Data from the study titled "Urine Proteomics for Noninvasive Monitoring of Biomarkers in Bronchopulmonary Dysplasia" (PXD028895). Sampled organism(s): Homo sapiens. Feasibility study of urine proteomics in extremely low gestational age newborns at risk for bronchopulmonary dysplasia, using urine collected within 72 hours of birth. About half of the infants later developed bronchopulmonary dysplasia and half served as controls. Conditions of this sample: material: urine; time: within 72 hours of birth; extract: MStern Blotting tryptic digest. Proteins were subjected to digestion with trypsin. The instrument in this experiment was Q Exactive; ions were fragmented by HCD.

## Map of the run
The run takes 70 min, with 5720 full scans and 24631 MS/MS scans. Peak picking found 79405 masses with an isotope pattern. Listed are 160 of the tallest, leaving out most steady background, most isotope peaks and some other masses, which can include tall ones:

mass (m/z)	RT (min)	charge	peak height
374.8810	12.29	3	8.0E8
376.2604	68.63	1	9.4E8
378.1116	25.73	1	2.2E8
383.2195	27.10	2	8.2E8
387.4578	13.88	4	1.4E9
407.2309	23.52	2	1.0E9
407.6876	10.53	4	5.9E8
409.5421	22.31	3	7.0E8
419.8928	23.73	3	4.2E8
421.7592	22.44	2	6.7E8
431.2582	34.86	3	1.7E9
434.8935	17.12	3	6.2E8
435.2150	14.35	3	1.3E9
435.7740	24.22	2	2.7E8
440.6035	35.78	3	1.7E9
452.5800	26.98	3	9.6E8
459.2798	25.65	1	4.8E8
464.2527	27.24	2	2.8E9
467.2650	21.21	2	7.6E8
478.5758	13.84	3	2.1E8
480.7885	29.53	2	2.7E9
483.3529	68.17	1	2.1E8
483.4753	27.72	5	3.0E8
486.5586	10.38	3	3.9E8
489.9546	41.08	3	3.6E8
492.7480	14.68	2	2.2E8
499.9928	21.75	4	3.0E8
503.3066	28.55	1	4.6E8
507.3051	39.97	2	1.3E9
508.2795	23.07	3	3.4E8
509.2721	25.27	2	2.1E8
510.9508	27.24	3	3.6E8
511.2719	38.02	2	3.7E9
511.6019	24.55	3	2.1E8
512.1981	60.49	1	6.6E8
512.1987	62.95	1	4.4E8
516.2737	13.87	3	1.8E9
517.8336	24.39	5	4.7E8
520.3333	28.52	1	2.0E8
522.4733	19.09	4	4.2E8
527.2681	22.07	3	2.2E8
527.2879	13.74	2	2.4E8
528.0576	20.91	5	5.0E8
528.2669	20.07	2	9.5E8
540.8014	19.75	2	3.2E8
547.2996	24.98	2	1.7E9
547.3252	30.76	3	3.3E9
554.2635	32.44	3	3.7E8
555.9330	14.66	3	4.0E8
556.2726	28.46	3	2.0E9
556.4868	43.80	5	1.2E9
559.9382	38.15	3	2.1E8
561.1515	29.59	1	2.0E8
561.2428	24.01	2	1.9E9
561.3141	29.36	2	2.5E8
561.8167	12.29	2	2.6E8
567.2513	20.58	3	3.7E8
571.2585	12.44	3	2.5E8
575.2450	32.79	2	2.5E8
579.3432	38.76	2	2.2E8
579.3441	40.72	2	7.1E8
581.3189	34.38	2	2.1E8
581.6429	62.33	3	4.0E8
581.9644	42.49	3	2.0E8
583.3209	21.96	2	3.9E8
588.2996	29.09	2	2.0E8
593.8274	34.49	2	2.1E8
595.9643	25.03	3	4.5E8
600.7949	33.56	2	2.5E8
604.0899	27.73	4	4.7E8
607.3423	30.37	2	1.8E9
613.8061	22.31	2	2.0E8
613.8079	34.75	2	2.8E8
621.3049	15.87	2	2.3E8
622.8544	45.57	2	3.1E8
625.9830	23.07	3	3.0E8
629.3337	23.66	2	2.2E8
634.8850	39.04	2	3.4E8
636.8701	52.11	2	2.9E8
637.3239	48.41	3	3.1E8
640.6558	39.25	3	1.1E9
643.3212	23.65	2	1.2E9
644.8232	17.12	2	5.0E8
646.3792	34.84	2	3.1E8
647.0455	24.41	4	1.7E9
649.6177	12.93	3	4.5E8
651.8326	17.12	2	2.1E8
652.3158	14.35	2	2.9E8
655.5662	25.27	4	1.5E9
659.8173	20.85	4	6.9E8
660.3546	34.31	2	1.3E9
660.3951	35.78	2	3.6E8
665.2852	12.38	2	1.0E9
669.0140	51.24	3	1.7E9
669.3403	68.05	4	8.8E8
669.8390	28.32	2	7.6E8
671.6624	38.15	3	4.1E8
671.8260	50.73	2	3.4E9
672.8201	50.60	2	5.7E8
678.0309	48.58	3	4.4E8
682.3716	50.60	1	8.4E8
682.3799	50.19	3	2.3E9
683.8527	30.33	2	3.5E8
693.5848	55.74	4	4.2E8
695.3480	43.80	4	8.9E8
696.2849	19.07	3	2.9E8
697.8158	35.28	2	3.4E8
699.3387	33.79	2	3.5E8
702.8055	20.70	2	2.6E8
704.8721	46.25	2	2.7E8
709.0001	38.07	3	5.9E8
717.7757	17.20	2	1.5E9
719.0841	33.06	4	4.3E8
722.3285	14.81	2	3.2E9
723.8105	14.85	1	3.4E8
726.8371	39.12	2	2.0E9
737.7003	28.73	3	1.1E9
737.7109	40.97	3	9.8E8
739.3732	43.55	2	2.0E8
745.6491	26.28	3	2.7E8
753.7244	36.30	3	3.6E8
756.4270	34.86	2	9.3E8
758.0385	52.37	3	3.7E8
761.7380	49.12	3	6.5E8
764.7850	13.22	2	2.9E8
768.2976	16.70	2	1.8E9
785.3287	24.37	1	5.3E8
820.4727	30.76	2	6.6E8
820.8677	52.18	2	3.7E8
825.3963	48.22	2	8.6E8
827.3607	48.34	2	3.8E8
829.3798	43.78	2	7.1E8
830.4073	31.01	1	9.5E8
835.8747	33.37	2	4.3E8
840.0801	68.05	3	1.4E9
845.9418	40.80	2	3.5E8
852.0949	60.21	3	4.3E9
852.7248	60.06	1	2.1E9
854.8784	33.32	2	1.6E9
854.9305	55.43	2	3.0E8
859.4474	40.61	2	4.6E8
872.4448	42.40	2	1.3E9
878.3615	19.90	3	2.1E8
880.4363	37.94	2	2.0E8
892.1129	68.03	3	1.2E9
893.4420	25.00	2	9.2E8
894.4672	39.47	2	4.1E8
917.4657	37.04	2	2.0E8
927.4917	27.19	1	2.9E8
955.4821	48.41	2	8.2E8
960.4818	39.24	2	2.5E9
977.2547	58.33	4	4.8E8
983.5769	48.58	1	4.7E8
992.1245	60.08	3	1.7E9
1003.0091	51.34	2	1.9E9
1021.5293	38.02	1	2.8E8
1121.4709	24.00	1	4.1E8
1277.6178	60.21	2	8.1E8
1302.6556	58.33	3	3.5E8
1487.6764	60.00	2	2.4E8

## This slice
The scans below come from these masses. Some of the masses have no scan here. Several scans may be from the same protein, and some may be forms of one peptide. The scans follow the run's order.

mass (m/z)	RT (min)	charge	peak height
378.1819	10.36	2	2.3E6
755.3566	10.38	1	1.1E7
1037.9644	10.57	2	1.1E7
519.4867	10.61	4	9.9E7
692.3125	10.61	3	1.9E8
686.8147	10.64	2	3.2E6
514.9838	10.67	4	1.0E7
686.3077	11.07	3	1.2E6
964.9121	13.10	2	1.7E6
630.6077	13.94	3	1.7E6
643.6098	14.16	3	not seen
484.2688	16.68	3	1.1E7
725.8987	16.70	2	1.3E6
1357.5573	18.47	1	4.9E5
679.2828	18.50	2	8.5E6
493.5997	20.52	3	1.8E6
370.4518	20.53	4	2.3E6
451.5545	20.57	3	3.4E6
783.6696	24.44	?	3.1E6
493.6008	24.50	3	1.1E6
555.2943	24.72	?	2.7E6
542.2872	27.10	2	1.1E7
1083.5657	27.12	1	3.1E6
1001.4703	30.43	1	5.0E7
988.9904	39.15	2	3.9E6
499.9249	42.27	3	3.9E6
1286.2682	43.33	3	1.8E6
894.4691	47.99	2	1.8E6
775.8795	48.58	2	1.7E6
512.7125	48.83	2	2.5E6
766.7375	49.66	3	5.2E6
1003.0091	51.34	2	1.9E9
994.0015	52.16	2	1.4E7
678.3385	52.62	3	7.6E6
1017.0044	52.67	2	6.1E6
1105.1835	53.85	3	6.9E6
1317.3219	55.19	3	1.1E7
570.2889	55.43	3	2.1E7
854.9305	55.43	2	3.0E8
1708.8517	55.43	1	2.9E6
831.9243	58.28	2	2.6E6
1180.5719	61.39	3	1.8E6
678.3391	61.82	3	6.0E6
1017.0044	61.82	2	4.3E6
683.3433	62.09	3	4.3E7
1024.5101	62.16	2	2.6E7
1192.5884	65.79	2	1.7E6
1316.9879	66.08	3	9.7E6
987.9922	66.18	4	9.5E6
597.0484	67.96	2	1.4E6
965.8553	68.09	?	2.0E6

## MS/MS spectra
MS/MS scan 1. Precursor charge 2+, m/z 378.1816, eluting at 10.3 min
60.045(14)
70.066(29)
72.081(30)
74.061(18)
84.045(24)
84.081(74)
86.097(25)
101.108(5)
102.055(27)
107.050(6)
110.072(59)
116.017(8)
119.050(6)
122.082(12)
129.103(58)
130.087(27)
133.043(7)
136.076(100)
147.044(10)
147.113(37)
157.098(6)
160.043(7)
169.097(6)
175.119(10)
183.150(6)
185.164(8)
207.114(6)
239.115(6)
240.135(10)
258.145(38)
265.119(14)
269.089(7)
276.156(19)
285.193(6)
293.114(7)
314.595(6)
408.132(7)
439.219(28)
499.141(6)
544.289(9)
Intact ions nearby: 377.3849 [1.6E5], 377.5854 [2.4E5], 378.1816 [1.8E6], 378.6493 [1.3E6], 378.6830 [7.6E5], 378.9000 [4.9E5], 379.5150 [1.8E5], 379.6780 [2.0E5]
Suggested sequence: TSGAYEK
Assignment confidence: highly likely, 90%
Ions assigned:
136.076 immonium Y
84.081 immonium K-NH3
129.103 y1-H2O
258.145 y2-H2O
147.113 y1
439.219 y3
102.055 immonium E
130.087 y1-NH3
84.045 immonium E-H2O
276.156 y2
74.061 a1
60.045 immonium S
101.108 immonium K

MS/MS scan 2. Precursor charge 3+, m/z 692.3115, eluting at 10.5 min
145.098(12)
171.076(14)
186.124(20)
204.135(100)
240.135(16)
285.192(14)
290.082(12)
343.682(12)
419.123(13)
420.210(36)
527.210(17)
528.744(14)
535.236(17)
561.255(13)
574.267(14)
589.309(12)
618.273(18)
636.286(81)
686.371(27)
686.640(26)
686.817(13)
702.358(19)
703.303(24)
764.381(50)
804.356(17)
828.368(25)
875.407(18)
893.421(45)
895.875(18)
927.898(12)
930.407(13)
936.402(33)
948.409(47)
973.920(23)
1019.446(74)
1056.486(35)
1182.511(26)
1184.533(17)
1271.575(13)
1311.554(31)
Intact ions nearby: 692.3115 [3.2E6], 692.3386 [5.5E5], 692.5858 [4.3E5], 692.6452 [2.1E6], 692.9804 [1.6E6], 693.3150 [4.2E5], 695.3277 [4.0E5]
Suggested sequence: KGVC[+57.0215]EETSGAYEKTDTDGK
Assignment confidence: almost certain, 99%
Ions assigned:
204.135 y2
636.286 y6
1019.446 b10
764.381 y7
948.409 b9
893.421 y8
420.210 y4
1056.486 y9
936.402 b17++
1311.554 b12
686.640 prec-NH3+++
1182.511 b11
828.368 b15++
703.303 b6
973.920 y18++
186.124 b2
875.407 y8-H2O
895.875 y16++
618.273 y6-H2O
804.356 b7
535.236 y5
528.744 y9++
574.267 b5
285.192 b3
1271.575 y12
419.123 int(C[+57.0215]EE)
686.817 y13++
930.407 b9-H2O
927.898 b17-NH3++
290.082 int(C[+57.0215]E)

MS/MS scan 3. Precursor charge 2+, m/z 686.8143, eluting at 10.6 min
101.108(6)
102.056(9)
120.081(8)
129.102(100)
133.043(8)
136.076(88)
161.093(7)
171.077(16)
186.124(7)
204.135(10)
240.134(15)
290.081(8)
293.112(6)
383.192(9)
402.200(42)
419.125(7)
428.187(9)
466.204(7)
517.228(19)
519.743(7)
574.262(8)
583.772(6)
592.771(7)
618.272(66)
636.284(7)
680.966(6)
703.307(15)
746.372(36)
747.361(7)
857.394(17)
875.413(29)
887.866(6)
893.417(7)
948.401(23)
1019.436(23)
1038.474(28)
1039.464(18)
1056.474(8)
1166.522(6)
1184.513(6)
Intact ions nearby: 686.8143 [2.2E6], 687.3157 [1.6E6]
Compared with scan 2, this peptide measures about 702.30 Da lighter. The two peak together, so the shorter may have broken off the longer in the ion source. Recurring here: that scan's y2, y6, y8 and y9.
Suggested sequence: TSGAYEKTDTDGK
Assignment confidence: highly likely, 85%
Ions assigned:
129.102 y1-H2O
136.076 immonium Y
618.272 y6-H2O
402.200 y4-H2O
746.372 y7-H2O
875.413 y8-H2O
1038.474 y9-H2O
517.228 y5-H2O
1039.464 y9-NH3
171.077 b2-H2O
204.135 y2
102.056 immonium E
1056.474 y9
592.771 y11++
186.124 y2-H2O
747.361 y7-NH3
519.743 y9-H2O++
161.093 a2
893.417 y8
636.284 y6
1166.522 y11-H2O
101.108 immonium K
583.772 y11-H2O++
293.112 int(YE)

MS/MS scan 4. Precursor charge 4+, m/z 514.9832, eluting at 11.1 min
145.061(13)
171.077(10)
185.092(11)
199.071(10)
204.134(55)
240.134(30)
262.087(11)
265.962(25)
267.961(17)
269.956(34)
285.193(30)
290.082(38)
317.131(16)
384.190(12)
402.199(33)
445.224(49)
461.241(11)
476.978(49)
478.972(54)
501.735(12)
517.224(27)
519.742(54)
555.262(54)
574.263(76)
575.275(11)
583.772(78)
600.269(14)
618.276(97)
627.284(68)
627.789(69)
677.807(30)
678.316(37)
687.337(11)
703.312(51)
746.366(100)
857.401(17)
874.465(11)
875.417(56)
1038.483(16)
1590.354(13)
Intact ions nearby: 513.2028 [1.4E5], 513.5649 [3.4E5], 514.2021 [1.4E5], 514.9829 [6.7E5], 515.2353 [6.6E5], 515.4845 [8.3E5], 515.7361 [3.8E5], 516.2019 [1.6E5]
Compared with scan 2, this peptide measures about 18.01 Da lighter. Shared peaks include scan 2's b3, b5, b6 and y2. Moved by the same mass: scan 2's y4 to 402.199, y5 to 517.224, y6 to 618.276, y7 to 746.366, y8 to 875.417.
Suggested sequence: KGVC[+57.0215]EETSGAYEKTDTD[-18.0106]GK
Assignment confidence: more likely than not, 65%
Other candidates: KGVC[+57.0215]EETSGAYEKTDT[-18.0106]DGK (less likely, 20%)
Ions assigned (first sequence):
746.366 y7
618.276 y6
583.772 y11++
574.263 b5
627.789 y12++ M+1
627.284 y12++
875.417 y8
204.134 y2
555.262 y10++
519.742 y9++
703.312 b6
445.224 b4
290.082 int(C[+57.0215]E)
402.199 y4
677.807 y13++
285.193 b3
517.224 y5
857.401 y8-H2O
1038.483 y9
317.131 int(GVC[+57.0215])
600.269 y6-H2O
145.061 int(SG)
384.190 y4-H2O
262.087 int(C[+57.0215]E-CO)
171.077 int(TD[-18.0106]-CO)
199.071 int(TD[-18.0106])

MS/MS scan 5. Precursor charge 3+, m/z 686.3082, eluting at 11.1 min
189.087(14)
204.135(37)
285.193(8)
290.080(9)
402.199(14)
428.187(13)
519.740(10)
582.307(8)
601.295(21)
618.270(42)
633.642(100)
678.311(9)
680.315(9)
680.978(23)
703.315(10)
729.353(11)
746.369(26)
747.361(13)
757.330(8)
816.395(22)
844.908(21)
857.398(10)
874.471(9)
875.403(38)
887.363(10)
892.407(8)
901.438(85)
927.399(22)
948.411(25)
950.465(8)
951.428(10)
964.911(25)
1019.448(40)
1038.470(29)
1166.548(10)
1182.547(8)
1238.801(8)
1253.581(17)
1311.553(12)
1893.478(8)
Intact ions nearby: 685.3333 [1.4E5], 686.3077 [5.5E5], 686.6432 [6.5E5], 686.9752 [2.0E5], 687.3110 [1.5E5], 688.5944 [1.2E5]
Relative to scan 2, the neutral mass is about 18.01 Da lighter. The peaks in common include that scan's b3, b6, b9, b10, b12 and y2. Moved by the same mass, divided by the ion's charge: scan 2's b17++ to 927.399, y4 to 402.199, y6 to 618.270, y7 to 746.369, y8 to 875.403.
Suggested sequence: KGVC[+57.0215]EETSGAYEKTDTD[-18.0106]GK
Assignment confidence: more likely than not, 65%
Other candidates: KGVC[+57.0215]EETSGAYEKTDT[-18.0106]DGK (less likely, 20%); KGVC[+57.0215]EETSGAYEKTD[-18.0106]TDGK (less likely, 5%)
Ions assigned (first sequence):
618.270 y6
1019.448 b10
875.403 y8
204.135 y2
1038.470 y9
746.369 y7
948.411 b9
964.911 y18++
927.399 b17++
1253.581 y12
189.087 int(TS)
402.199 y4
1311.553 b12
729.353 y7-NH3
857.398 y8-H2O
1166.548 y11
519.740 y9++
703.315 b6
290.080 int(C[+57.0215]E)
680.315 prec-H2O+++
285.193 b3

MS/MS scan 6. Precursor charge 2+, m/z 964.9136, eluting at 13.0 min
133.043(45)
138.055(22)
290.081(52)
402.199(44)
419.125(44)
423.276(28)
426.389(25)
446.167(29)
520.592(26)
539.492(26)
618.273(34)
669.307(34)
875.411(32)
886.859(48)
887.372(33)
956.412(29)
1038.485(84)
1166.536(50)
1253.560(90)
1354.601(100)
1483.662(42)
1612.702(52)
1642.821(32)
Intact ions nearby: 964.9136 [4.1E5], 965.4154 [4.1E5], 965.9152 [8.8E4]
Suggested sequence: GVC[+57.0215]EETSGAYEKTDTD[-18.0106]GK
Assignment confidence: more likely than not, 65%
Other candidates: GVC[+57.0215]EETSGAYEKTDT[-18.0106]DGK (less likely, 20%)
Ions assigned (first sequence):
1354.601 y13
1253.560 y12
1038.485 y9
1612.702 y15
290.081 int(C[+57.0215]E)
1166.536 y11
886.859 y16++
133.043 immonium C(cam)
402.199 y4
419.125 int(C[+57.0215]EE)
1483.662 y14
669.307 y13-NH3++
618.273 y6
875.411 y8
956.412 prec-NH3++
446.167 b4

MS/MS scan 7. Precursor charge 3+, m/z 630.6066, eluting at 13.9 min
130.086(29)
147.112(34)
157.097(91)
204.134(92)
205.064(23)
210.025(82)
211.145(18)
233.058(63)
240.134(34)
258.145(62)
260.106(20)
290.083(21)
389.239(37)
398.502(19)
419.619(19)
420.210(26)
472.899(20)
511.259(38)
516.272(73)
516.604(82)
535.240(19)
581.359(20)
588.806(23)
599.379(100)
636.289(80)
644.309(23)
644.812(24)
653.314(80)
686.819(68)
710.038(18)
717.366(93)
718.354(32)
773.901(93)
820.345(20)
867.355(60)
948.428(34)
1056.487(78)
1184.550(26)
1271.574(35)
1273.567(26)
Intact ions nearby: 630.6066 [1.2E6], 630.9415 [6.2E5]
Relative to scan 2, this peptide measures about 185.11 Da lighter. The peaks in common include that scan's y2, y4, y5, y6, y9, y12 and y13++.
Suggested sequence: VC[+57.0215]EETSGAYEKTDTDGK
Assignment confidence: almost certain, 99%
Ions assigned:
204.134 y2
636.289 y6
1056.487 y9
686.819 y13++
1271.574 y12
147.112 y1
130.086 y1-NH3
1184.550 y11
420.210 y4
260.106 b2
535.240 y5

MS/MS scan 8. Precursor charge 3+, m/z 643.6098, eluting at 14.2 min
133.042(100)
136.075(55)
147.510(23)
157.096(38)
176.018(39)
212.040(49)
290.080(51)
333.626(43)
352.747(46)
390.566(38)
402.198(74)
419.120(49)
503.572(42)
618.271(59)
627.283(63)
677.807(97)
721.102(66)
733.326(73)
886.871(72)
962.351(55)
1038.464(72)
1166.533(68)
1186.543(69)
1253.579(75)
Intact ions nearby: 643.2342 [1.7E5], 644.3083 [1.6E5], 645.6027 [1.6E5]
Suggested sequence: GVC[+57.0215]EETSGAYEKTDTD[-18.0106]GK
Assignment confidence: less likely, 30%
Other candidates: GVC[+57.0215]EETSGAYEKTDT[-18.0106]DGK (less likely, 10%)
Ions assigned (first sequence):
133.042 immonium C(cam)
677.807 y13++
402.198 y4
733.326 y14-H2O++
886.871 y16++
1038.464 y9
1166.533 y11
627.283 y12++
618.271 y6
136.075 immonium Y
290.080 int(C[+57.0215]E)
419.120 int(C[+57.0215]EE)
157.096 b2

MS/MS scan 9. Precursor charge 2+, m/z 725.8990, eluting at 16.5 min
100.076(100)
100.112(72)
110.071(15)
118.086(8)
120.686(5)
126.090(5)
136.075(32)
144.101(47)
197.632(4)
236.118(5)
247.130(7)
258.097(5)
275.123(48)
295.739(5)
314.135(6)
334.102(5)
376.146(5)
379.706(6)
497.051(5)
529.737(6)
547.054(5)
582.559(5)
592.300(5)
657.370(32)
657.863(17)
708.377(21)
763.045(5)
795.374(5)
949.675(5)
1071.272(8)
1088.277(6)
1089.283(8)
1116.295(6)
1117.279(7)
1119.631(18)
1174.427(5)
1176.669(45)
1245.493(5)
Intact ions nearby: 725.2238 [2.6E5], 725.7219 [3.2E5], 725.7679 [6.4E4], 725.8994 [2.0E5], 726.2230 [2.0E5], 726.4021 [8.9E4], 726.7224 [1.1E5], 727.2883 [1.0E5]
Suggested sequence: HHGPTITAKLYGR
Assignment confidence: highly likely, 90%
Ions assigned:
275.123 b2
1176.669 y11
657.370 y12++
136.075 immonium Y
1119.631 y10
110.071 immonium H
247.130 a2
314.135 b3-H2O

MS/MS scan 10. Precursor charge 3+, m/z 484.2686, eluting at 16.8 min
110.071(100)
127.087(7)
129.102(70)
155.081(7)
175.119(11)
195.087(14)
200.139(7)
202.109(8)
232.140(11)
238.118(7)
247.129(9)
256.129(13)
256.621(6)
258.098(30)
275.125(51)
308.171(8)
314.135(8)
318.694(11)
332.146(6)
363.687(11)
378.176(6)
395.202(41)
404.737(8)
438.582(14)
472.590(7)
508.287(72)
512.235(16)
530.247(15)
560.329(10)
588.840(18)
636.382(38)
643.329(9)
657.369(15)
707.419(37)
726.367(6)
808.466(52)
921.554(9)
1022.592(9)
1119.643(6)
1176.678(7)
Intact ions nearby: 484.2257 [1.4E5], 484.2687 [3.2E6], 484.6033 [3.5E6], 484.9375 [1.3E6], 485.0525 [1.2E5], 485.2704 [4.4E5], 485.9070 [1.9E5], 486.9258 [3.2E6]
Same neutral mass as scan 9, in a different charge state and at about the same time. Shared peaks include scan 9's b2, y10, y11 and y12++.
Suggested sequence: HHGPTITAKLYGR
Assignment confidence: almost certain, 99%
Ions assigned:
110.071 immonium H
508.287 y4
808.466 y7
275.125 b2
395.202 y3
636.382 y5
707.419 y6
588.840 y11++
512.235 b5-H2O
530.247 b5
657.369 y12++
438.582 y12+++
195.087 int(HG)
256.129 int(GPT)
175.119 y1
232.140 y2
363.687 b7-H2O++
318.694 y5++
560.329 y10++
921.554 y8
247.129 a2
1022.592 y9
643.329 b6
314.135 b3-H2O
404.737 y7++
238.118 int(GPT-H2O)
155.081 int(GP)
127.087 int(GP-CO)
200.139 int(AK)
1176.678 y11
332.146 b3
726.367 b7-H2O
256.621 b5-H2O++
378.176 y3-NH3
1119.643 y10

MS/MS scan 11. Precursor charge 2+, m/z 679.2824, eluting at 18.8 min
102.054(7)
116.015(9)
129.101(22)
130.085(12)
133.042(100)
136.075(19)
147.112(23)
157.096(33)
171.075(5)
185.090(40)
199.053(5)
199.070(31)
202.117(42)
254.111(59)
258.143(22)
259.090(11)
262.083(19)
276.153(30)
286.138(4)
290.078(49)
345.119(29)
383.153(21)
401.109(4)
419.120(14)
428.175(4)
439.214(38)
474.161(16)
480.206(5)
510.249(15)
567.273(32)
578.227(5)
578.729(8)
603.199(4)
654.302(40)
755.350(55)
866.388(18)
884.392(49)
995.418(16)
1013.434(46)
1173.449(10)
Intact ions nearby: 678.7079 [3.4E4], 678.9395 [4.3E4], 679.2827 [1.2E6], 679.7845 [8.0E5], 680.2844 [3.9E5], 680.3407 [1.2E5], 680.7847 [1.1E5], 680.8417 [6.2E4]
Compared with scan 1, the neutral mass is about 602.20 Da heavier. Recurring here: that scan's y1, y2 and y3.
Suggested sequence: [+27.9949]-GVC[+57.0215]EETSGAYEK
Assignment confidence: highly likely, 90%
Ions assigned:
133.042 immonium C(cam)
755.350 y7
290.078 int(C[+57.0215]E)
884.392 y8
1013.434 y9
185.090 b2
654.302 y6
439.214 y3
157.096 a2
567.273 y5
276.153 y2
345.119 b3
147.112 y1
258.143 y2-H2O
129.101 y1-H2O
262.083 int(C[+57.0215]E-CO)
136.075 immonium Y
866.388 y8-H2O
995.418 y9-H2O
474.161 b4
510.249 y4
419.120 int(C[+57.0215]EE)
130.085 y1-NH3
259.090 int(EE)
1173.449 y10
102.054 immonium E
578.227 y10-H2O++
603.199 b5
401.109 int(C[+57.0215]EE-H2O)

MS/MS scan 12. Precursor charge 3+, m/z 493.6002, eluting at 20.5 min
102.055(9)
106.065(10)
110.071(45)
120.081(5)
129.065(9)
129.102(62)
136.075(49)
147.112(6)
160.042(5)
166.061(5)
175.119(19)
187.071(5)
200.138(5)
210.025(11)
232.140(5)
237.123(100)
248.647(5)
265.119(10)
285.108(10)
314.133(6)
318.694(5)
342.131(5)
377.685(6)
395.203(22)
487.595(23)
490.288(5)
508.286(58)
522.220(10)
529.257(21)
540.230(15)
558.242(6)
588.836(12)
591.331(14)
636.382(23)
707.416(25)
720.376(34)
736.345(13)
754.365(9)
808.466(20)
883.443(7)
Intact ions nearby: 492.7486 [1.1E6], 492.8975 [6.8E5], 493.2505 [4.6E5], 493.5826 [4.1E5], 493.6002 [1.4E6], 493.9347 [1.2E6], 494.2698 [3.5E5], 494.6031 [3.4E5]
Compared with scan 10, this peptide measures about 27.99 Da heavier. Recurring here: that scan's y2, y3, y4, y5, y5++, y6, y7 and y11++. Shifted by that mass: scan 10's b5 to 558.242.
Suggested sequence: [+27.9949]-HHGPTITAKLYGR
Assignment confidence: highly likely, 85%
Ions assigned:
508.286 y4
136.075 immonium Y
110.071 immonium H
707.416 y6
487.595 prec-H2O+++
636.382 y5
395.203 y3
808.466 y7
175.119 y1
540.230 b5-H2O
588.836 y11++
285.108 b2-H2O
754.365 b7-H2O
558.242 b5
377.685 b7-H2O++
200.138 int(AK)
232.140 y2
342.131 b3-H2O
318.694 y5++
166.061 b1

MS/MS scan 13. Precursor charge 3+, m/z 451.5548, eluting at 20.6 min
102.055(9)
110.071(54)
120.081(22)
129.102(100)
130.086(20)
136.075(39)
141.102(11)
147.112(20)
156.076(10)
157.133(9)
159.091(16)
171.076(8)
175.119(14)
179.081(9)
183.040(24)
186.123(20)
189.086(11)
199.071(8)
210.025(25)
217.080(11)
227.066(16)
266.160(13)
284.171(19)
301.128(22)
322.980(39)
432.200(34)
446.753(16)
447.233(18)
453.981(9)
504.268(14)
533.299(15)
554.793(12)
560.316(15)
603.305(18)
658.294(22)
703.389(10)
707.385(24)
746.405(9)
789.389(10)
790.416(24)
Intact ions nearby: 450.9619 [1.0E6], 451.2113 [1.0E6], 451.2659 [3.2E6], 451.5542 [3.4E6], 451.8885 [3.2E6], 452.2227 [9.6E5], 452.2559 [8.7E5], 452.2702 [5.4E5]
Suggested sequence: [+27.9949]-TDTDGKFLYHK
Assignment confidence: more likely than not, 70%
Other candidates: TDT[+27.9949]DGKFLYHK (less likely, 15%)
Ions assigned (first sequence):
129.102 y1-H2O
110.071 immonium H
136.075 immonium Y
707.385 y5
301.128 int(YH)
120.081 immonium F
186.123 int(GK)
147.112 y1
130.086 y1-NH3
284.171 y2
447.233 y3
603.305 y10-H2O++
446.753 y7++
227.066 b2-H2O
560.316 y4
504.268 y8++
266.160 y2-H2O
554.793 y9++
217.080 a2
102.055 a1

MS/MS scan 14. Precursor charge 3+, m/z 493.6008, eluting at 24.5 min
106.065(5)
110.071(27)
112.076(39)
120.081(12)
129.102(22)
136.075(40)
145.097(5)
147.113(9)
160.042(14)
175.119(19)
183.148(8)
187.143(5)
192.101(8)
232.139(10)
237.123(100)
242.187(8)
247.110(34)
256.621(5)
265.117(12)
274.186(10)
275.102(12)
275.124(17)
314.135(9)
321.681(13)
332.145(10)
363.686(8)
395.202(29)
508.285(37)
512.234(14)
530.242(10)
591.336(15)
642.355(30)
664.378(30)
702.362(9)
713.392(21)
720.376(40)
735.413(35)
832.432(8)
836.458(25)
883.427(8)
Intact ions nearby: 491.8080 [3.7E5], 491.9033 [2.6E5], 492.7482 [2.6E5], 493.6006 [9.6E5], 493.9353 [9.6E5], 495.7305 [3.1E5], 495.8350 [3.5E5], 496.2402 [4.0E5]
The same precursor as scan 12, but 4 min later. A modification may sit on another residue here, which would move the fragments between the two sites. Shared peaks include scan 12's y1, y2, y3 and y4.
Suggested sequence: HHGPTITAK[+27.9949]LYGR
Assignment confidence: highly likely, 90%
Ions assigned:
136.075 immonium Y
508.285 y4
735.413 y6
664.378 y5
395.202 y3
110.071 immonium H
836.458 y7
175.119 y1
275.124 b2
512.234 b5-H2O
232.139 y2
332.145 b3
530.242 b5
314.135 b3-H2O
363.686 b7-H2O++
256.621 b5-H2O++

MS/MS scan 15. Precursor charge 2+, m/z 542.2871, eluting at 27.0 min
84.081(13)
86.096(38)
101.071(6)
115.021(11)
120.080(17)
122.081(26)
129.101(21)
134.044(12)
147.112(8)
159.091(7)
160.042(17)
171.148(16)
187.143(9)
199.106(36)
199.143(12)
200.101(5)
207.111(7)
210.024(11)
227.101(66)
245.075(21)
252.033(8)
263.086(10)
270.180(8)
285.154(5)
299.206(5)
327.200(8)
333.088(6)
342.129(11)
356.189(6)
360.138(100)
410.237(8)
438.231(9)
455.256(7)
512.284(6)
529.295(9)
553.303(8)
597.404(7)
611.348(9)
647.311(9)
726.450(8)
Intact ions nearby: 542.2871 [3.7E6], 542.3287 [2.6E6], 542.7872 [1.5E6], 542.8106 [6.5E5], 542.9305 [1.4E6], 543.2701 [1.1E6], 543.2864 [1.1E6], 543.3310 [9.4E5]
Suggested sequence: VVAQGVGIPED
Assignment confidence: almost certain, 99%
Ions assigned:
360.138 y3
227.101 int(PE)
86.096 immonium L/I
199.106 int(PE-CO)
245.075 y2-H2O
171.148 a2
134.044 y1
199.143 b2
342.129 y3-H2O
263.086 y2
438.231 b5-NH3
611.348 b7
327.200 int(GVGI)
270.180 b3
455.256 b5
101.071 immonium Q
356.189 int(VAQG)
200.101 int(AQ)
285.154 int(QGV)

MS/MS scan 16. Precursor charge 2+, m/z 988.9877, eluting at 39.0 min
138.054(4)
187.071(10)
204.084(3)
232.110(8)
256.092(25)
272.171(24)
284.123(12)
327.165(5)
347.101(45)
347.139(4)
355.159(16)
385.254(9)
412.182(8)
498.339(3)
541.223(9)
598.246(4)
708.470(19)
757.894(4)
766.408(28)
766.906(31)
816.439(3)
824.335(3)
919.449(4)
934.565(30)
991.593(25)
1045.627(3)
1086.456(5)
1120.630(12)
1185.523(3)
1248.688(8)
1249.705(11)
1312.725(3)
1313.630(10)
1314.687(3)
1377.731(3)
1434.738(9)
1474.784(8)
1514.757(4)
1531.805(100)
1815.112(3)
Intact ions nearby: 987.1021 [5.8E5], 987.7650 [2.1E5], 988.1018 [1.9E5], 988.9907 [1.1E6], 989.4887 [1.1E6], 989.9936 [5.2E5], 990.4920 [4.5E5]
Suggested sequence: GEC[+57.0215]VPGEQE[+57.0215]PEPILIPR
Assignment confidence: about even, 45%
Other candidates: GEC[+57.0215]VPGEQEPE[+57.0215]PILIPR (less likely, 30%)
Ions assigned (first sequence):
1531.805 y13
347.101 b3
766.906 y13++ M+1
934.565 y8
766.408 y13++
272.171 y2
708.470 y6
1120.630 y9
284.123 int(E[+57.0215]P)
187.071 b2
385.254 y3
541.223 int(EQE[+57.0215]P)
1248.688 y10
412.182 int(QE[+57.0215]P)
598.246 int(PGEQE[+57.0215])
757.894 y13-NH3++
498.339 y4
1377.731 y11

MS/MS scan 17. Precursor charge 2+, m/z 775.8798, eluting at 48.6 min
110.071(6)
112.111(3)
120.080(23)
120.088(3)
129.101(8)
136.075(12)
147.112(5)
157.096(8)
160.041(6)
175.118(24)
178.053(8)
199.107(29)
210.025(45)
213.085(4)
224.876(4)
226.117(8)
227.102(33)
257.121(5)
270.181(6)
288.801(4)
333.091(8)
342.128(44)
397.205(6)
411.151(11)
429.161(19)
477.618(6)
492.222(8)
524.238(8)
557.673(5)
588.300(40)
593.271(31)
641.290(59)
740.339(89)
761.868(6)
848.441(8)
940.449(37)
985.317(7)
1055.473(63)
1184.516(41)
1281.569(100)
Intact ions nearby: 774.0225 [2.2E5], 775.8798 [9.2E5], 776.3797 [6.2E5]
Suggested sequence: VGIPEDSIFTMADR
Assignment confidence: almost certain, 99%
Ions assigned:
1281.569 y11
740.339 y6
1055.473 y9
641.290 y11++
342.128 int(PED)
1184.516 y10
940.449 y8
227.102 int(PE)
593.271 y5
199.107 int(PE-CO)
175.118 y1
120.080 immonium F
429.161 int(PEDS)
157.096 b2
492.222 y4
129.101 a2
397.205 int(GIPE)
270.181 b3

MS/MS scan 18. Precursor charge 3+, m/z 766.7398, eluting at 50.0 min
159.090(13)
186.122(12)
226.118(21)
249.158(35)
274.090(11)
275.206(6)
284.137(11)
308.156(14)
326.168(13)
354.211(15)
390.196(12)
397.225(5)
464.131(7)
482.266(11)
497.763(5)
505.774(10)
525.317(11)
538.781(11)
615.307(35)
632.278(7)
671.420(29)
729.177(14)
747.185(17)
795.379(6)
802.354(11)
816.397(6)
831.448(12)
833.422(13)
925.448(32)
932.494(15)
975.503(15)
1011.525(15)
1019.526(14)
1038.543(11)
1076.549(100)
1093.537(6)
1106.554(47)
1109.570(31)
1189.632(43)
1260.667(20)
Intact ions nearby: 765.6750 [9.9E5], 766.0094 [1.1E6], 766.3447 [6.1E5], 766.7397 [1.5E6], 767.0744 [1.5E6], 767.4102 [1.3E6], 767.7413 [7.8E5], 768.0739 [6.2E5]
Suggested sequence: IYGKWYNLAIGSTC[+57.0215]PWLKK
Assignment confidence: almost certain, 99%
Ions assigned:
1076.549 y9
1189.632 y10
249.158 a2
925.448 b7
1109.570 b9
671.420 y5
1260.667 y11
932.494 y7
1011.525 y17++
1019.526 y8
159.090 immonium W
831.448 y6
186.122 int(GK)
284.137 int(PW)
1038.543 b8
525.317 int(PWLK)
538.781 y9++
275.206 y2

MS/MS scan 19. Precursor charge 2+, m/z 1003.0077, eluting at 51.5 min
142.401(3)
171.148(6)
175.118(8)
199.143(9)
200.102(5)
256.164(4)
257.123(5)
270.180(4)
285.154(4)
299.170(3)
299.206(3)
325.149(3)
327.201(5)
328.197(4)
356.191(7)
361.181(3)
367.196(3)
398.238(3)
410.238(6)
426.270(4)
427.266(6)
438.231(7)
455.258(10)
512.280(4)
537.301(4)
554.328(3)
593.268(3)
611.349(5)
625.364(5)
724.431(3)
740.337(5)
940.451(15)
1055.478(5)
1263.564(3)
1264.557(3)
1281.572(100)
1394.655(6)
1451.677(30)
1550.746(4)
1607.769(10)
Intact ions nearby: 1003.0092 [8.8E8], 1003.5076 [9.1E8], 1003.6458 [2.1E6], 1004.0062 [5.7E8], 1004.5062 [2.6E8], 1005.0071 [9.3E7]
Relative to scan 17, the neutral mass is about 454.26 Da heavier. The peaks in common include that scan's y1, y5, y6, y8, y9 and y11. Moved by the same mass: that scan's b2 to 611.349 (b7 here), b3 to 724.431 (b8 here).
Suggested sequence: VVAQGVGIPEDSIFTMADR
Assignment confidence: almost certain, 99%
Ions assigned:
1281.572 y11
1451.677 y13
940.451 y8
1607.769 y15
455.258 b5
199.143 b2
175.118 y1
438.231 b5-NH3
356.191 int(VAQG)
171.148 a2
1394.655 y12
427.266 a5
327.201 int(GVGI)
200.102 int(AQ)
611.349 b7
257.123 int(AQG)
1055.478 y9
740.337 y6
270.180 b3
1550.746 y14
285.154 int(QGV)
537.301 b6-NH3
299.170 int(VAQ)
1264.557 y11-NH3
593.268 y5
554.328 b6
724.431 b8
1263.564 y11-H2O
361.181 y3
398.238 b4

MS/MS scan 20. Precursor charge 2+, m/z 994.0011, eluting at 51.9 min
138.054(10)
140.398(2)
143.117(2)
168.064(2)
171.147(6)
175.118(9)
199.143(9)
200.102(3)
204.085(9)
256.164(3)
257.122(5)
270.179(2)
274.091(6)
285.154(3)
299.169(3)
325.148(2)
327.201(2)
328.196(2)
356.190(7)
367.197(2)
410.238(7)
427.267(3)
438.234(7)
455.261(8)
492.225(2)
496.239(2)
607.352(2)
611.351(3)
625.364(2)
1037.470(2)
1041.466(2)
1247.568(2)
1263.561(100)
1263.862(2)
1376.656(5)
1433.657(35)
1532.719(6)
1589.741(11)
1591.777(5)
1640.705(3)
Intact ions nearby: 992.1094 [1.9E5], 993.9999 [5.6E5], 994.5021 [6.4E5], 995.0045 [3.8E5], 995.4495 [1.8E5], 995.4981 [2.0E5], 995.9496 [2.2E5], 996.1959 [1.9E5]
Relative to scan 19, the neutral mass is about 18.01 Da lighter. Recurring here: that scan's b2, b3, b5, b7 and y1. Moved by the same mass: that scan's y9 to 1037.470, y11 to 1263.561, y12 to 1376.656, y13 to 1433.657, y14 to 1532.719.
Suggested sequence: VVAQGVGIPED[-18.0106]SIFTMADR
Assignment confidence: about even, 55%
Other candidates: VVAQGVGIPEDSIFT[-18.0106]MADR (less likely, 20%); VVAQGVGIPEDSIFTMAD[-18.0106]R (less likely, 5%)
Ions assigned (first sequence):
1263.561 y11
1433.657 y13
1589.741 y15
199.143 b2
175.118 y1
455.261 b5
356.190 int(VAQG)
438.234 b5-NH3
171.147 a2
1532.719 y14
257.122 int(AQG)
1376.656 y12
427.267 a5
200.102 int(AQ)
611.351 b7
285.154 int(QGV)
299.169 int(VAQ)
270.179 b3
327.201 int(GVGI)
1037.470 y9
492.225 y4

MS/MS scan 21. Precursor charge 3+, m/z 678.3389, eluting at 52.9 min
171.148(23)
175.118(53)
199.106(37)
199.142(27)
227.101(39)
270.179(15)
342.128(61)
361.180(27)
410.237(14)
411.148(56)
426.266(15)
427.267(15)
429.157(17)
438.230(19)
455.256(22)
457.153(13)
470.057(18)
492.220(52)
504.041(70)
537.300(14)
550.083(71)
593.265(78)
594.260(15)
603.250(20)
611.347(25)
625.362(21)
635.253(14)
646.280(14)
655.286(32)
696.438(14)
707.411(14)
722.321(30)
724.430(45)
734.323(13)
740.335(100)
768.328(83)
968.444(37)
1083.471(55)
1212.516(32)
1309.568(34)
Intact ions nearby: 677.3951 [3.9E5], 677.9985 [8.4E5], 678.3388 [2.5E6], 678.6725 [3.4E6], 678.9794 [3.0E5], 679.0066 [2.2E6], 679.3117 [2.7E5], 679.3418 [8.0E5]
Against scan 19, the neutral mass is about 27.99 Da heavier. Shared peaks include that scan's b3, b5, b7, b8, y1, y3, y5 and y6. Shifted by that mass: scan 19's y8 to 968.444, y9 to 1083.471, y11 to 1309.568.
Suggested sequence: VVAQGVGIPEDS[+27.9949]IFTMADR
Assignment confidence: highly likely, 85%
Ions assigned:
740.335 y6
593.265 y5
342.128 int(PED)
1083.471 y9
175.118 y1
492.220 y4
724.430 b8
227.101 int(PE)
199.106 int(PE-CO)
968.444 y8
1309.568 y11
655.286 y11++
1212.516 y10
722.321 y6-H2O
361.180 y3
199.142 b2
611.347 b7
171.148 a2
455.256 b5
438.230 b5-NH3
270.179 b3
646.280 y11-H2O++
537.300 b6-NH3
696.438 a8
457.153 int(PEDS[+27.9949])

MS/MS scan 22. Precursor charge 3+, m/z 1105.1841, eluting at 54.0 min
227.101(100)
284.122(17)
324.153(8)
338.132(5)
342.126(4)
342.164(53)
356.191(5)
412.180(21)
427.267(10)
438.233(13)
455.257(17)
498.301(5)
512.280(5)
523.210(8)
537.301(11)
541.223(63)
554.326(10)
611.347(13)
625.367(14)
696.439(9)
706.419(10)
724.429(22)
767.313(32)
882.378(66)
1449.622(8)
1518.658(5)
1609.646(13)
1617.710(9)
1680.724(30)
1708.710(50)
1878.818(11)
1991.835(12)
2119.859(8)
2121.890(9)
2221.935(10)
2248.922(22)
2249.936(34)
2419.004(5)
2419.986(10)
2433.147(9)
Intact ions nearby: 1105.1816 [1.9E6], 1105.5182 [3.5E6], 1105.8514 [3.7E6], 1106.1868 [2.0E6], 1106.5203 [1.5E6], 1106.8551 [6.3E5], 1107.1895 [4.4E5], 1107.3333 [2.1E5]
Against scan 19, this peptide measures about 1308.53 Da heavier. The peaks in common include that scan's b5, b6, b7 and b8.
Suggested sequence: VVAQGVGIPEDSIFTMADRGEC[+57.0215]VPGEQEPEP
Assignment confidence: about even, 60%
Ions assigned:
227.101 y2-H2O
882.378 y8
541.223 int(PGEQE)
342.164 y3
767.313 y7-H2O
724.429 b8
412.180 int(PGEQ)
284.122 int(PGE)
455.257 b5
438.233 b5-NH3
611.347 b7
537.301 b6-NH3
554.326 b6
706.419 b8-H2O
696.439 a8
324.153 y3-H2O
356.191 int(VAQG)
342.126 int(PED)

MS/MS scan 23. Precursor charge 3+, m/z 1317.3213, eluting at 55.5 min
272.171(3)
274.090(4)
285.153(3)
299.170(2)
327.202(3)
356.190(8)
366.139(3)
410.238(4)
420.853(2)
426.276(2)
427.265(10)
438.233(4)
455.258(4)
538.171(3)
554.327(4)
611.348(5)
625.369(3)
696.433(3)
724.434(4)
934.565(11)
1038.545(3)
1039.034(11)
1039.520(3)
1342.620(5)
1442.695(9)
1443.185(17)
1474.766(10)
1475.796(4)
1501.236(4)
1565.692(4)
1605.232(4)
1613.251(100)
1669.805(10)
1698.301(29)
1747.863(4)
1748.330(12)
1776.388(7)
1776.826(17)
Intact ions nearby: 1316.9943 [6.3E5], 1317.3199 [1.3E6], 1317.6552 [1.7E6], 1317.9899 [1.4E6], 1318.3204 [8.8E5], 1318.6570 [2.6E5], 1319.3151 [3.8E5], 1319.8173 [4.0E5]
Suggested sequence: VVAQGVGIPEDS[+27.9949]IFTM[+15.9949]ADRGEC[+57.0215]VPGEQEPEPILIPR
Assignment confidence: less likely, 15%
Other candidates: VVAQGVGIPEDSIFT[+27.9949]M[+15.9949]ADRGEC[+57.0215]VPGEQEPEPILIPR (less likely, 15%); VVAQGVGIPEDS[+27.9949]IFTMADRGEC[+57.0215]VP[+15.9949]GEQEPEPILIPR (less likely, 5%)
Ions assigned (first sequence):
1443.185 y25++
1748.330 y31++
934.565 y8
427.265 a5
356.190 int(VAQG)
611.348 b7
724.434 b8
438.233 b5-NH3
1605.232 y28-NH3++
554.327 b6
455.258 b5
272.171 y2
696.433 a8
285.153 int(QGV)
327.202 int(GVGI)
299.170 int(VAQ)

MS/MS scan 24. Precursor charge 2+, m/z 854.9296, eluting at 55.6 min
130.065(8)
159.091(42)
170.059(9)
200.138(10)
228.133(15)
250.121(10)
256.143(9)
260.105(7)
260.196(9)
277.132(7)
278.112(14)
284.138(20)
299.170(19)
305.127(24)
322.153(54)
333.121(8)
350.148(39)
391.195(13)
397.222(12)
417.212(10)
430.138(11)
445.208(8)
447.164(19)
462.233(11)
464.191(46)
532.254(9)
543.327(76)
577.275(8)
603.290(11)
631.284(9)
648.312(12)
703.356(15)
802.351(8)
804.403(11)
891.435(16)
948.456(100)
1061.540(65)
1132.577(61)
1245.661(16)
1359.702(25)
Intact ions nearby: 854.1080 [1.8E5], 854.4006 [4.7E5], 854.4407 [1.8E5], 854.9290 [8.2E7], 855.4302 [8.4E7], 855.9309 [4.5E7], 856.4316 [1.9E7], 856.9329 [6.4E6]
Suggested sequence: WYNLAIGSTC[+57.0215]PWLK
Assignment confidence: almost certain, 99%
Ions assigned:
948.456 y8
543.327 y4
1061.540 y9
1132.577 y10
322.153 a2
464.191 b3
159.091 immonium W
350.148 b2
1359.702 y12
284.138 int(PW)
299.170 int(NLA)
447.164 b3-NH3
891.435 y7
1245.661 y11
228.133 int(NL)
703.356 y5
278.112 int(YN)
391.195 int(YNL)
397.222 int(PWL)
648.312 b5
804.403 y6
462.233 int(YNLA)
200.138 int(NL-CO)
631.284 b5-NH3
260.196 y2
256.143 int(PW-CO)
577.275 b4

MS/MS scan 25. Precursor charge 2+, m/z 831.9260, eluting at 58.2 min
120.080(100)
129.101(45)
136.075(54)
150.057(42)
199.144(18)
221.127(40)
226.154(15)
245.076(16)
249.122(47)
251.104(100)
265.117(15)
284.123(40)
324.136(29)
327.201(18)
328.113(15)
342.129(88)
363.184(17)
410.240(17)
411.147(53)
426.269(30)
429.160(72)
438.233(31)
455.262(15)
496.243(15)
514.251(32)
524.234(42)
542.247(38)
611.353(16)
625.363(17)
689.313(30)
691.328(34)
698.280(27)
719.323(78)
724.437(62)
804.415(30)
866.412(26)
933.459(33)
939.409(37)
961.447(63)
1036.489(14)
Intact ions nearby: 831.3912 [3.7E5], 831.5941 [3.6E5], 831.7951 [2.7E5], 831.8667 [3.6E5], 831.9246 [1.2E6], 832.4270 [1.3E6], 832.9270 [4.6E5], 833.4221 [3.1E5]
Relative to scan 19, this peptide measures about 342.16 Da lighter. Recurring here: that scan's b2, b5, b7 and b8. Moved by the same mass: scan 19's y5 to 251.104 (y2 here), y11 to 939.409 (y8 here).
Suggested sequence: VVAQGVGIPEDSIFTM
Assignment confidence: highly likely, 90%
Ions assigned:
251.104 y2
120.080 immonium F
342.129 int(PED)
429.160 int(PEDS)
724.437 b8
150.057 y1
542.247 int(PEDSI)
939.409 y8
438.233 b5-NH3
689.313 int(PEDSIF)
327.201 int(GVGI)
199.144 b2
611.353 b7
455.262 b5

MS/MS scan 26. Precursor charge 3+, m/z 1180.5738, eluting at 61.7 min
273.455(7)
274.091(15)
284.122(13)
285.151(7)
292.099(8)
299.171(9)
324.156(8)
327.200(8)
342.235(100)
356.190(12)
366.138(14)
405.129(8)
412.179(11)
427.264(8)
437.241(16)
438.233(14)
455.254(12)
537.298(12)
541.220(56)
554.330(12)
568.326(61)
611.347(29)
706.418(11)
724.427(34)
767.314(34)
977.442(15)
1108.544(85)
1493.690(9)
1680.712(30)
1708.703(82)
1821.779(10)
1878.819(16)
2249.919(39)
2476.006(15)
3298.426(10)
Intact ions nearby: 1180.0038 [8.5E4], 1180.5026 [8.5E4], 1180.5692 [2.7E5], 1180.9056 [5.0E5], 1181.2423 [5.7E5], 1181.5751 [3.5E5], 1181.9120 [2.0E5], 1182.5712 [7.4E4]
Compared with scan 19, the neutral mass is about 1534.70 Da heavier. Recurring here: that scan's b5, b6, b7 and b8.
Suggested sequence: VVAQGVGIPEDSIFTMADRGEC[+57.0215]VPGEQEPEPIL
Assignment confidence: about even, 60%
Ions assigned:
342.235 y3
1108.544 y10
568.326 y5
541.220 int(PGEQE)
724.427 b8
611.347 b7
1878.819 y17-NH3
437.241 b5-H2O
438.233 b5-NH3
284.122 int(PGE)
356.190 int(VAQG)
537.298 b6-NH3
554.330 b6
455.254 b5
412.179 int(PGEQ)
706.418 b8-H2O
1493.690 y27++
299.171 int(VAQ)
427.264 a5
327.200 int(GVGI)
285.151 int(QGV)

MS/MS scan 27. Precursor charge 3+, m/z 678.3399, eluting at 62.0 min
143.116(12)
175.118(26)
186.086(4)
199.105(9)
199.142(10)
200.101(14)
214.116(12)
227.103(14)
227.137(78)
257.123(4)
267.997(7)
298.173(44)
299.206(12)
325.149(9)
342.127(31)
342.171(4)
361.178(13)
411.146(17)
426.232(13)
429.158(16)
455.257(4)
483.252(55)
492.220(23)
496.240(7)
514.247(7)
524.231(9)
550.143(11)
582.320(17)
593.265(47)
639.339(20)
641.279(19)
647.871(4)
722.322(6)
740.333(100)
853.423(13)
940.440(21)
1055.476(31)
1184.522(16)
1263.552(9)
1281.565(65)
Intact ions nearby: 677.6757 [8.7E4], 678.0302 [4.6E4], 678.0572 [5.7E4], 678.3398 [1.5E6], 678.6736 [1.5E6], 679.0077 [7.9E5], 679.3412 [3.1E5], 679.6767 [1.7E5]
Same precursor as scan 21, but 9 min later. A modification may sit on another residue here, which would move the fragments between the two sites. The peaks in common include that scan's y1, y3, y4, y5 and y6.
Suggested sequence: [+27.9949]-VVAQGVGIPEDSIFTMADR
Assignment confidence: highly likely, 90%
Ions assigned:
740.333 y6
227.137 b2
1281.565 y11
483.252 b5
593.265 y5
298.173 b3
342.127 int(PED)
1055.476 y9
175.118 y1
492.220 y4
940.440 y8
639.339 b7
582.320 b6
1184.522 y10
429.158 int(PEDS)
200.101 int(AQ)
853.423 y7
426.232 b4
361.178 y3
214.116 int(GVG)
199.142 a2
1263.552 y11-H2O
722.322 y6-H2O
186.086 int(QG)
455.257 a5
257.123 int(AQG)

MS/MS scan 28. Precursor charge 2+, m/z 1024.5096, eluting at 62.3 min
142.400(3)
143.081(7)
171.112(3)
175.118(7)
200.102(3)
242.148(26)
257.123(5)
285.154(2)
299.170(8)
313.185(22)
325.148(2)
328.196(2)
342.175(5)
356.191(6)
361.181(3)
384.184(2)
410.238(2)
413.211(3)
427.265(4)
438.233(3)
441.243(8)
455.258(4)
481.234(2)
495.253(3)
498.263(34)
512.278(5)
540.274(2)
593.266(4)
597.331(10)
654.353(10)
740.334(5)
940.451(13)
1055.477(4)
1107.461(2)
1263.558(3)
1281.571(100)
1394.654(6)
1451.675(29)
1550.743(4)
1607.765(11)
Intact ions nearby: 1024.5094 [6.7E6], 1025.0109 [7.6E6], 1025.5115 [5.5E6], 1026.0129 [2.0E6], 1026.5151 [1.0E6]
Compared with scan 19, the neutral mass is about 43.00 Da heavier. Shared peaks include that scan's y6, y8, y9, y11, y12, y13, y14 and y15. Shifted by that mass: scan 19's b2 to 242.148, b3 to 313.185, b4 to 441.243, b5 to 498.263, b6 to 597.331.
Suggested sequence: [+43.0058]-VVAQGVGIPEDSIFTMADR
Assignment confidence: highly likely, 90%
Ions assigned:
1281.571 y11
498.263 b5
1451.675 y13
242.148 b2
313.185 b3
940.451 y8
1607.765 y15
654.353 b7
597.331 b6
299.170 int(VAQ)
441.243 b4
143.081 b1
175.118 y1
356.191 int(VAQG)
1394.654 y12
257.123 int(AQG)
740.334 y6
342.175 int(QGVG)
1550.743 y14
1055.477 y9
593.266 y5
1263.558 y11-H2O
361.181 y3
200.102 int(AQ)
171.112 int(VA)
481.234 b5-NH3
285.154 int(QGV)

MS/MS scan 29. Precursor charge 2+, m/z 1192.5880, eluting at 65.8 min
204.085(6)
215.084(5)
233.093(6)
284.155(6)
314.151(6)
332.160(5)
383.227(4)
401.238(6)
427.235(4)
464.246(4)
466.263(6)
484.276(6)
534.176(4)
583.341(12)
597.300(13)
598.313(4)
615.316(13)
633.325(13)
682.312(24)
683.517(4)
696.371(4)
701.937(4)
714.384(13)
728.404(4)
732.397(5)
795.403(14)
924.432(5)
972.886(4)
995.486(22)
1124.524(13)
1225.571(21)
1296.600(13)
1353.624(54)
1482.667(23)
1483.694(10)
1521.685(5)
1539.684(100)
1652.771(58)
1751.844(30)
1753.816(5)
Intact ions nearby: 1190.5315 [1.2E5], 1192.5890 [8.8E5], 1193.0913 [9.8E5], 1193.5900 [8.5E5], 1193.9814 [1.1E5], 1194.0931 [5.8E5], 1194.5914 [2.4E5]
Suggested sequence: MTVSTLVLGEGATEAEISMTSTR
Assignment confidence: almost certain, 99%
Ions assigned:
1539.684 y15
1652.771 y16
1353.624 y13
1751.844 y17
682.312 y6
1482.667 y14
995.486 y9
1225.571 y11
795.403 y7
714.384 b7-H2O
1124.524 y10
615.316 b6-H2O
633.325 b6
1296.600 y12
401.238 int(VSTL)
233.093 b2
314.151 b3-H2O
732.397 b7
924.432 y8
1521.685 y15-H2O
332.160 b3
215.084 b2-H2O
464.246 y4

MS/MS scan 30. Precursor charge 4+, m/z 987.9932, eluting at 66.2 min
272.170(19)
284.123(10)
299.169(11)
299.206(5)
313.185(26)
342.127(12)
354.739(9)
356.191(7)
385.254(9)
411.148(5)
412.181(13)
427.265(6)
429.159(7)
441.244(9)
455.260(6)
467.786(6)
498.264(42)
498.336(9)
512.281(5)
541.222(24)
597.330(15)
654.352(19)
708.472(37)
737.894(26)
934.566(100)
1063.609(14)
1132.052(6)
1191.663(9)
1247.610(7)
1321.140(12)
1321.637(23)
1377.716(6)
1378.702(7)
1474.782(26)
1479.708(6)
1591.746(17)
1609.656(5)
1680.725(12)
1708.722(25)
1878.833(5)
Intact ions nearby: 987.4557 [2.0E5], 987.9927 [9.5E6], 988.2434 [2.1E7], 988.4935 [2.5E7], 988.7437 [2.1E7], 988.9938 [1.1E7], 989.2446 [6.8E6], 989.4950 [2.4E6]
Suggested sequence: [+43.0058]-VVAQGVGIPEDSIFTMADRGEC[+57.0215]VPGEQEPEPILIPR
Assignment confidence: about even, 40%
Ions assigned:
934.566 y8
498.264 b5
708.472 y6
313.185 b3
737.894 y13++
1474.782 y13
541.222 int(PGEQE)
1321.637 y23++ M+1
272.170 y2
654.352 b7
1591.746 y28++
597.330 b6
1063.609 y9
412.181 int(PGEQ)
1321.140 y23++
342.127 int(PED)
299.169 int(VAQ)
284.123 int(PGE)
354.739 y6++
1191.663 y10
441.244 b4
385.254 y3
498.336 y4
356.191 int(VAQG)
1247.610 y22++
429.159 int(PEDS)
467.786 y8++
1377.716 y12

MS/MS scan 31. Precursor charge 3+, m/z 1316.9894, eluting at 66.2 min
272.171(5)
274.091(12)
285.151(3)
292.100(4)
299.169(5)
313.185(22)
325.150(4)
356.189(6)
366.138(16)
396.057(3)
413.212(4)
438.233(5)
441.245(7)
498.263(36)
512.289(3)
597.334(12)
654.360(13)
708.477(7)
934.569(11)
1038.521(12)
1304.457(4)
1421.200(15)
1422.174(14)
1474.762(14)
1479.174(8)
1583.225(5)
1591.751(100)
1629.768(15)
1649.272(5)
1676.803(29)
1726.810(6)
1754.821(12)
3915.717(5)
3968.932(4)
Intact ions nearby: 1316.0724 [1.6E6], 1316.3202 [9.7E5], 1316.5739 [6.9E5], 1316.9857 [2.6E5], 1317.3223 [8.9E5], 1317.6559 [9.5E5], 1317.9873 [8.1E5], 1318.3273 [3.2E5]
Suggested sequence: [+43.0058]-VVAQGVGIPEDSIFTMADRGEC[+57.0215]VPGEQEPEPILIPR
Assignment confidence: about even, 40%
Ions assigned:
1591.751 y28++
498.263 b5
1676.803 y30++
313.185 b3
1421.200 y25++
1474.762 y13
654.360 b7
597.334 b6
1038.521 y18++
934.569 y8
441.245 b4
708.477 y6
356.189 int(VAQG)
272.171 y2
299.169 int(VAQ)
1583.225 y28-NH3++

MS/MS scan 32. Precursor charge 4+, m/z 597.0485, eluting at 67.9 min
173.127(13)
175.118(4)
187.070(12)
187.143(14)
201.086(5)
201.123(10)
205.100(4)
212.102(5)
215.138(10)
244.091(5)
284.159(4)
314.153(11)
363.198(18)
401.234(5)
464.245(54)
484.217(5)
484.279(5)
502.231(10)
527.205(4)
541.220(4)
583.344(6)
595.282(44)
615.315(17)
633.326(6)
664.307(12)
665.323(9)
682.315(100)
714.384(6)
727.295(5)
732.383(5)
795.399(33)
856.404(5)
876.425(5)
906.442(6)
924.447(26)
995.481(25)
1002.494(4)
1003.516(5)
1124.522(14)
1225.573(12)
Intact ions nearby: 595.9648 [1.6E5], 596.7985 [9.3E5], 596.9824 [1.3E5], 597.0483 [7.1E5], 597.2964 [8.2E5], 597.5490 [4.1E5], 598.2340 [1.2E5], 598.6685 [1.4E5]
Suggested sequence: MTVSTLVLGEGATEAEISMTSTR picked at isotope +1
Assignment confidence: almost certain, 99%
Ions assigned:
682.315 y6
464.245 y4
595.282 y5
795.399 y7
924.447 y8
995.481 y9
363.198 y3
615.315 b6-H2O
1124.522 y10
187.143 int(TL-CO)
173.127 int(TV-CO)
187.070 int(GE)
664.307 y6-H2O
1225.573 y11
314.153 b3-H2O
502.231 b5-H2O
215.138 int(TL)
201.123 int(TV)
633.326 b6
714.384 b7-H2O
906.442 y8-H2O
244.091 int(GEG)
201.086 int(EA)
876.425 y17++
205.100 a2
175.118 y1

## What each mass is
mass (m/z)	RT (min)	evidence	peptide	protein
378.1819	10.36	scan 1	TSGAYEK	AMBP
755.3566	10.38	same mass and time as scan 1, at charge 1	TSGAYEK	AMBP
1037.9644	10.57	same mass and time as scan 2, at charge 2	KGVC[+57.0215]EETSGAYEKTDTDGK	AMBP
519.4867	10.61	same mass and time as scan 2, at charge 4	KGVC[+57.0215]EETSGAYEKTDTDGK	AMBP
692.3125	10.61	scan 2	KGVC[+57.0215]EETSGAYEKTDTDGK	AMBP
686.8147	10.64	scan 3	TSGAYEKTDTDGK	AMBP
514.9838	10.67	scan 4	KGVC[+57.0215]EETSGAYEKTDTD[-18.0106]GK (site uncertain)	AMBP
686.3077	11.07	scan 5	KGVC[+57.0215]EETSGAYEKTDTD[-18.0106]GK (site uncertain)	AMBP
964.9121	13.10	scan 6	GVC[+57.0215]EETSGAYEKTDTD[-18.0106]GK (site uncertain)	AMBP
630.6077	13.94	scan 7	VC[+57.0215]EETSGAYEKTDTDGK	AMBP
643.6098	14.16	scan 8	GVC[+57.0215]EETSGAYEKTDTD[-18.0106]GK (only a guess)	AMBP, if the peptide is right
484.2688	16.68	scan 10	HHGPTITAKLYGR	AMBP
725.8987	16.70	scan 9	HHGPTITAKLYGR	AMBP
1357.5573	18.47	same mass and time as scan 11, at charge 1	[+27.9949]-GVC[+57.0215]EETSGAYEK	AMBP
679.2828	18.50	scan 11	[+27.9949]-GVC[+57.0215]EETSGAYEK	AMBP
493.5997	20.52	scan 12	[+27.9949]-HHGPTITAKLYGR	AMBP
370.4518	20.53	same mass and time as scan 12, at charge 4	[+27.9949]-HHGPTITAKLYGR	AMBP
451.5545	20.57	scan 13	[+27.9949]-TDTDGKFLYHK (site uncertain)	AMBP
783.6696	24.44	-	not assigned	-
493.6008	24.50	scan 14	HHGPTITAK[+27.9949]LYGR	AMBP
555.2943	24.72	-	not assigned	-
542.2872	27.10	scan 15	VVAQGVGIPED	AMBP
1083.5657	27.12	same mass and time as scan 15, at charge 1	VVAQGVGIPED	AMBP
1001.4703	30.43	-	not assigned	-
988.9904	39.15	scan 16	GEC[+57.0215]VPGEQE[+57.0215]PEPILIPR (only a guess)	AMBP, if the peptide is right
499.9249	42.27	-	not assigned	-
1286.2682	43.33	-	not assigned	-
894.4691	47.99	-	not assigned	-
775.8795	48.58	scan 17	VGIPEDSIFTMADR	AMBP
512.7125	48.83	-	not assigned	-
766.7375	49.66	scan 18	IYGKWYNLAIGSTC[+57.0215]PWLKK	AMBP
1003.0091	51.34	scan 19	VVAQGVGIPEDSIFTMADR	AMBP
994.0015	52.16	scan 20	VVAQGVGIPED[-18.0106]SIFTMADR (uncertain)	AMBP, if the peptide is right
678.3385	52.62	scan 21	VVAQGVGIPEDS[+27.9949]IFTMADR	AMBP
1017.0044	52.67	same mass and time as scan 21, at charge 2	VVAQGVGIPEDS[+27.9949]IFTMADR	AMBP
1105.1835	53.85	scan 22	VVAQGVGIPEDSIFTMADRGEC[+57.0215]VPGEQEPEP (uncertain)	AMBP, if the peptide is right
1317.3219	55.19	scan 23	VVAQGVGIPEDS[+27.9949]IFTM[+15.9949]ADRGEC[+57.0215]VPGEQEPEPILIPR (only a guess)	AMBP, if the peptide is right
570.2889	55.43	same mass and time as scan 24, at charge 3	WYNLAIGSTC[+57.0215]PWLK	AMBP
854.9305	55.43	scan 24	WYNLAIGSTC[+57.0215]PWLK	AMBP
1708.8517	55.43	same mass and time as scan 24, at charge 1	WYNLAIGSTC[+57.0215]PWLK	AMBP
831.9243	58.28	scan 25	VVAQGVGIPEDSIFTM	AMBP
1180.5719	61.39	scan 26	VVAQGVGIPEDSIFTMADRGEC[+57.0215]VPGEQEPEPIL (uncertain)	AMBP, if the peptide is right
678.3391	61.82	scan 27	[+27.9949]-VVAQGVGIPEDSIFTMADR	AMBP
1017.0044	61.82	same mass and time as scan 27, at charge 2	[+27.9949]-VVAQGVGIPEDSIFTMADR	AMBP
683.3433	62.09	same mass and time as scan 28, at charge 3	[+43.0058]-VVAQGVGIPEDSIFTMADR	AMBP
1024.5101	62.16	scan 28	[+43.0058]-VVAQGVGIPEDSIFTMADR	AMBP
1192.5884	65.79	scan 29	MTVSTLVLGEGATEAEISMTSTR	AMBP
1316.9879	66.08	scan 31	[+43.0058]-VVAQGVGIPEDSIFTMADRGEC[+57.0215]VPGEQEPEPILIPR (only a guess)	AMBP, if the peptide is right
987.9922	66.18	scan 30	[+43.0058]-VVAQGVGIPEDSIFTMADRGEC[+57.0215]VPGEQEPEPILIPR (only a guess)	AMBP, if the peptide is right
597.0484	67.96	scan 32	MTVSTLVLGEGATEAEISMTSTR picked at isotope +1	AMBP
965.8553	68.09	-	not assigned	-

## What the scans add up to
- Scans 1, 2, 3, 4, 5, 6, 7, 9, 10, 11, 12, 13, 14, 15, 17, 18, 19, 21, 24, 25, 27, 28, 29 and 32: 15 peptides of Protein AMBP (AMBP, P02760). These scans cover residues 40-58, 63-85, 88-111, 141-153 and 167-185 of its 352 residues. Scans 8, 16, 20, 22, 23, 26, 30 and 31 may belong here too.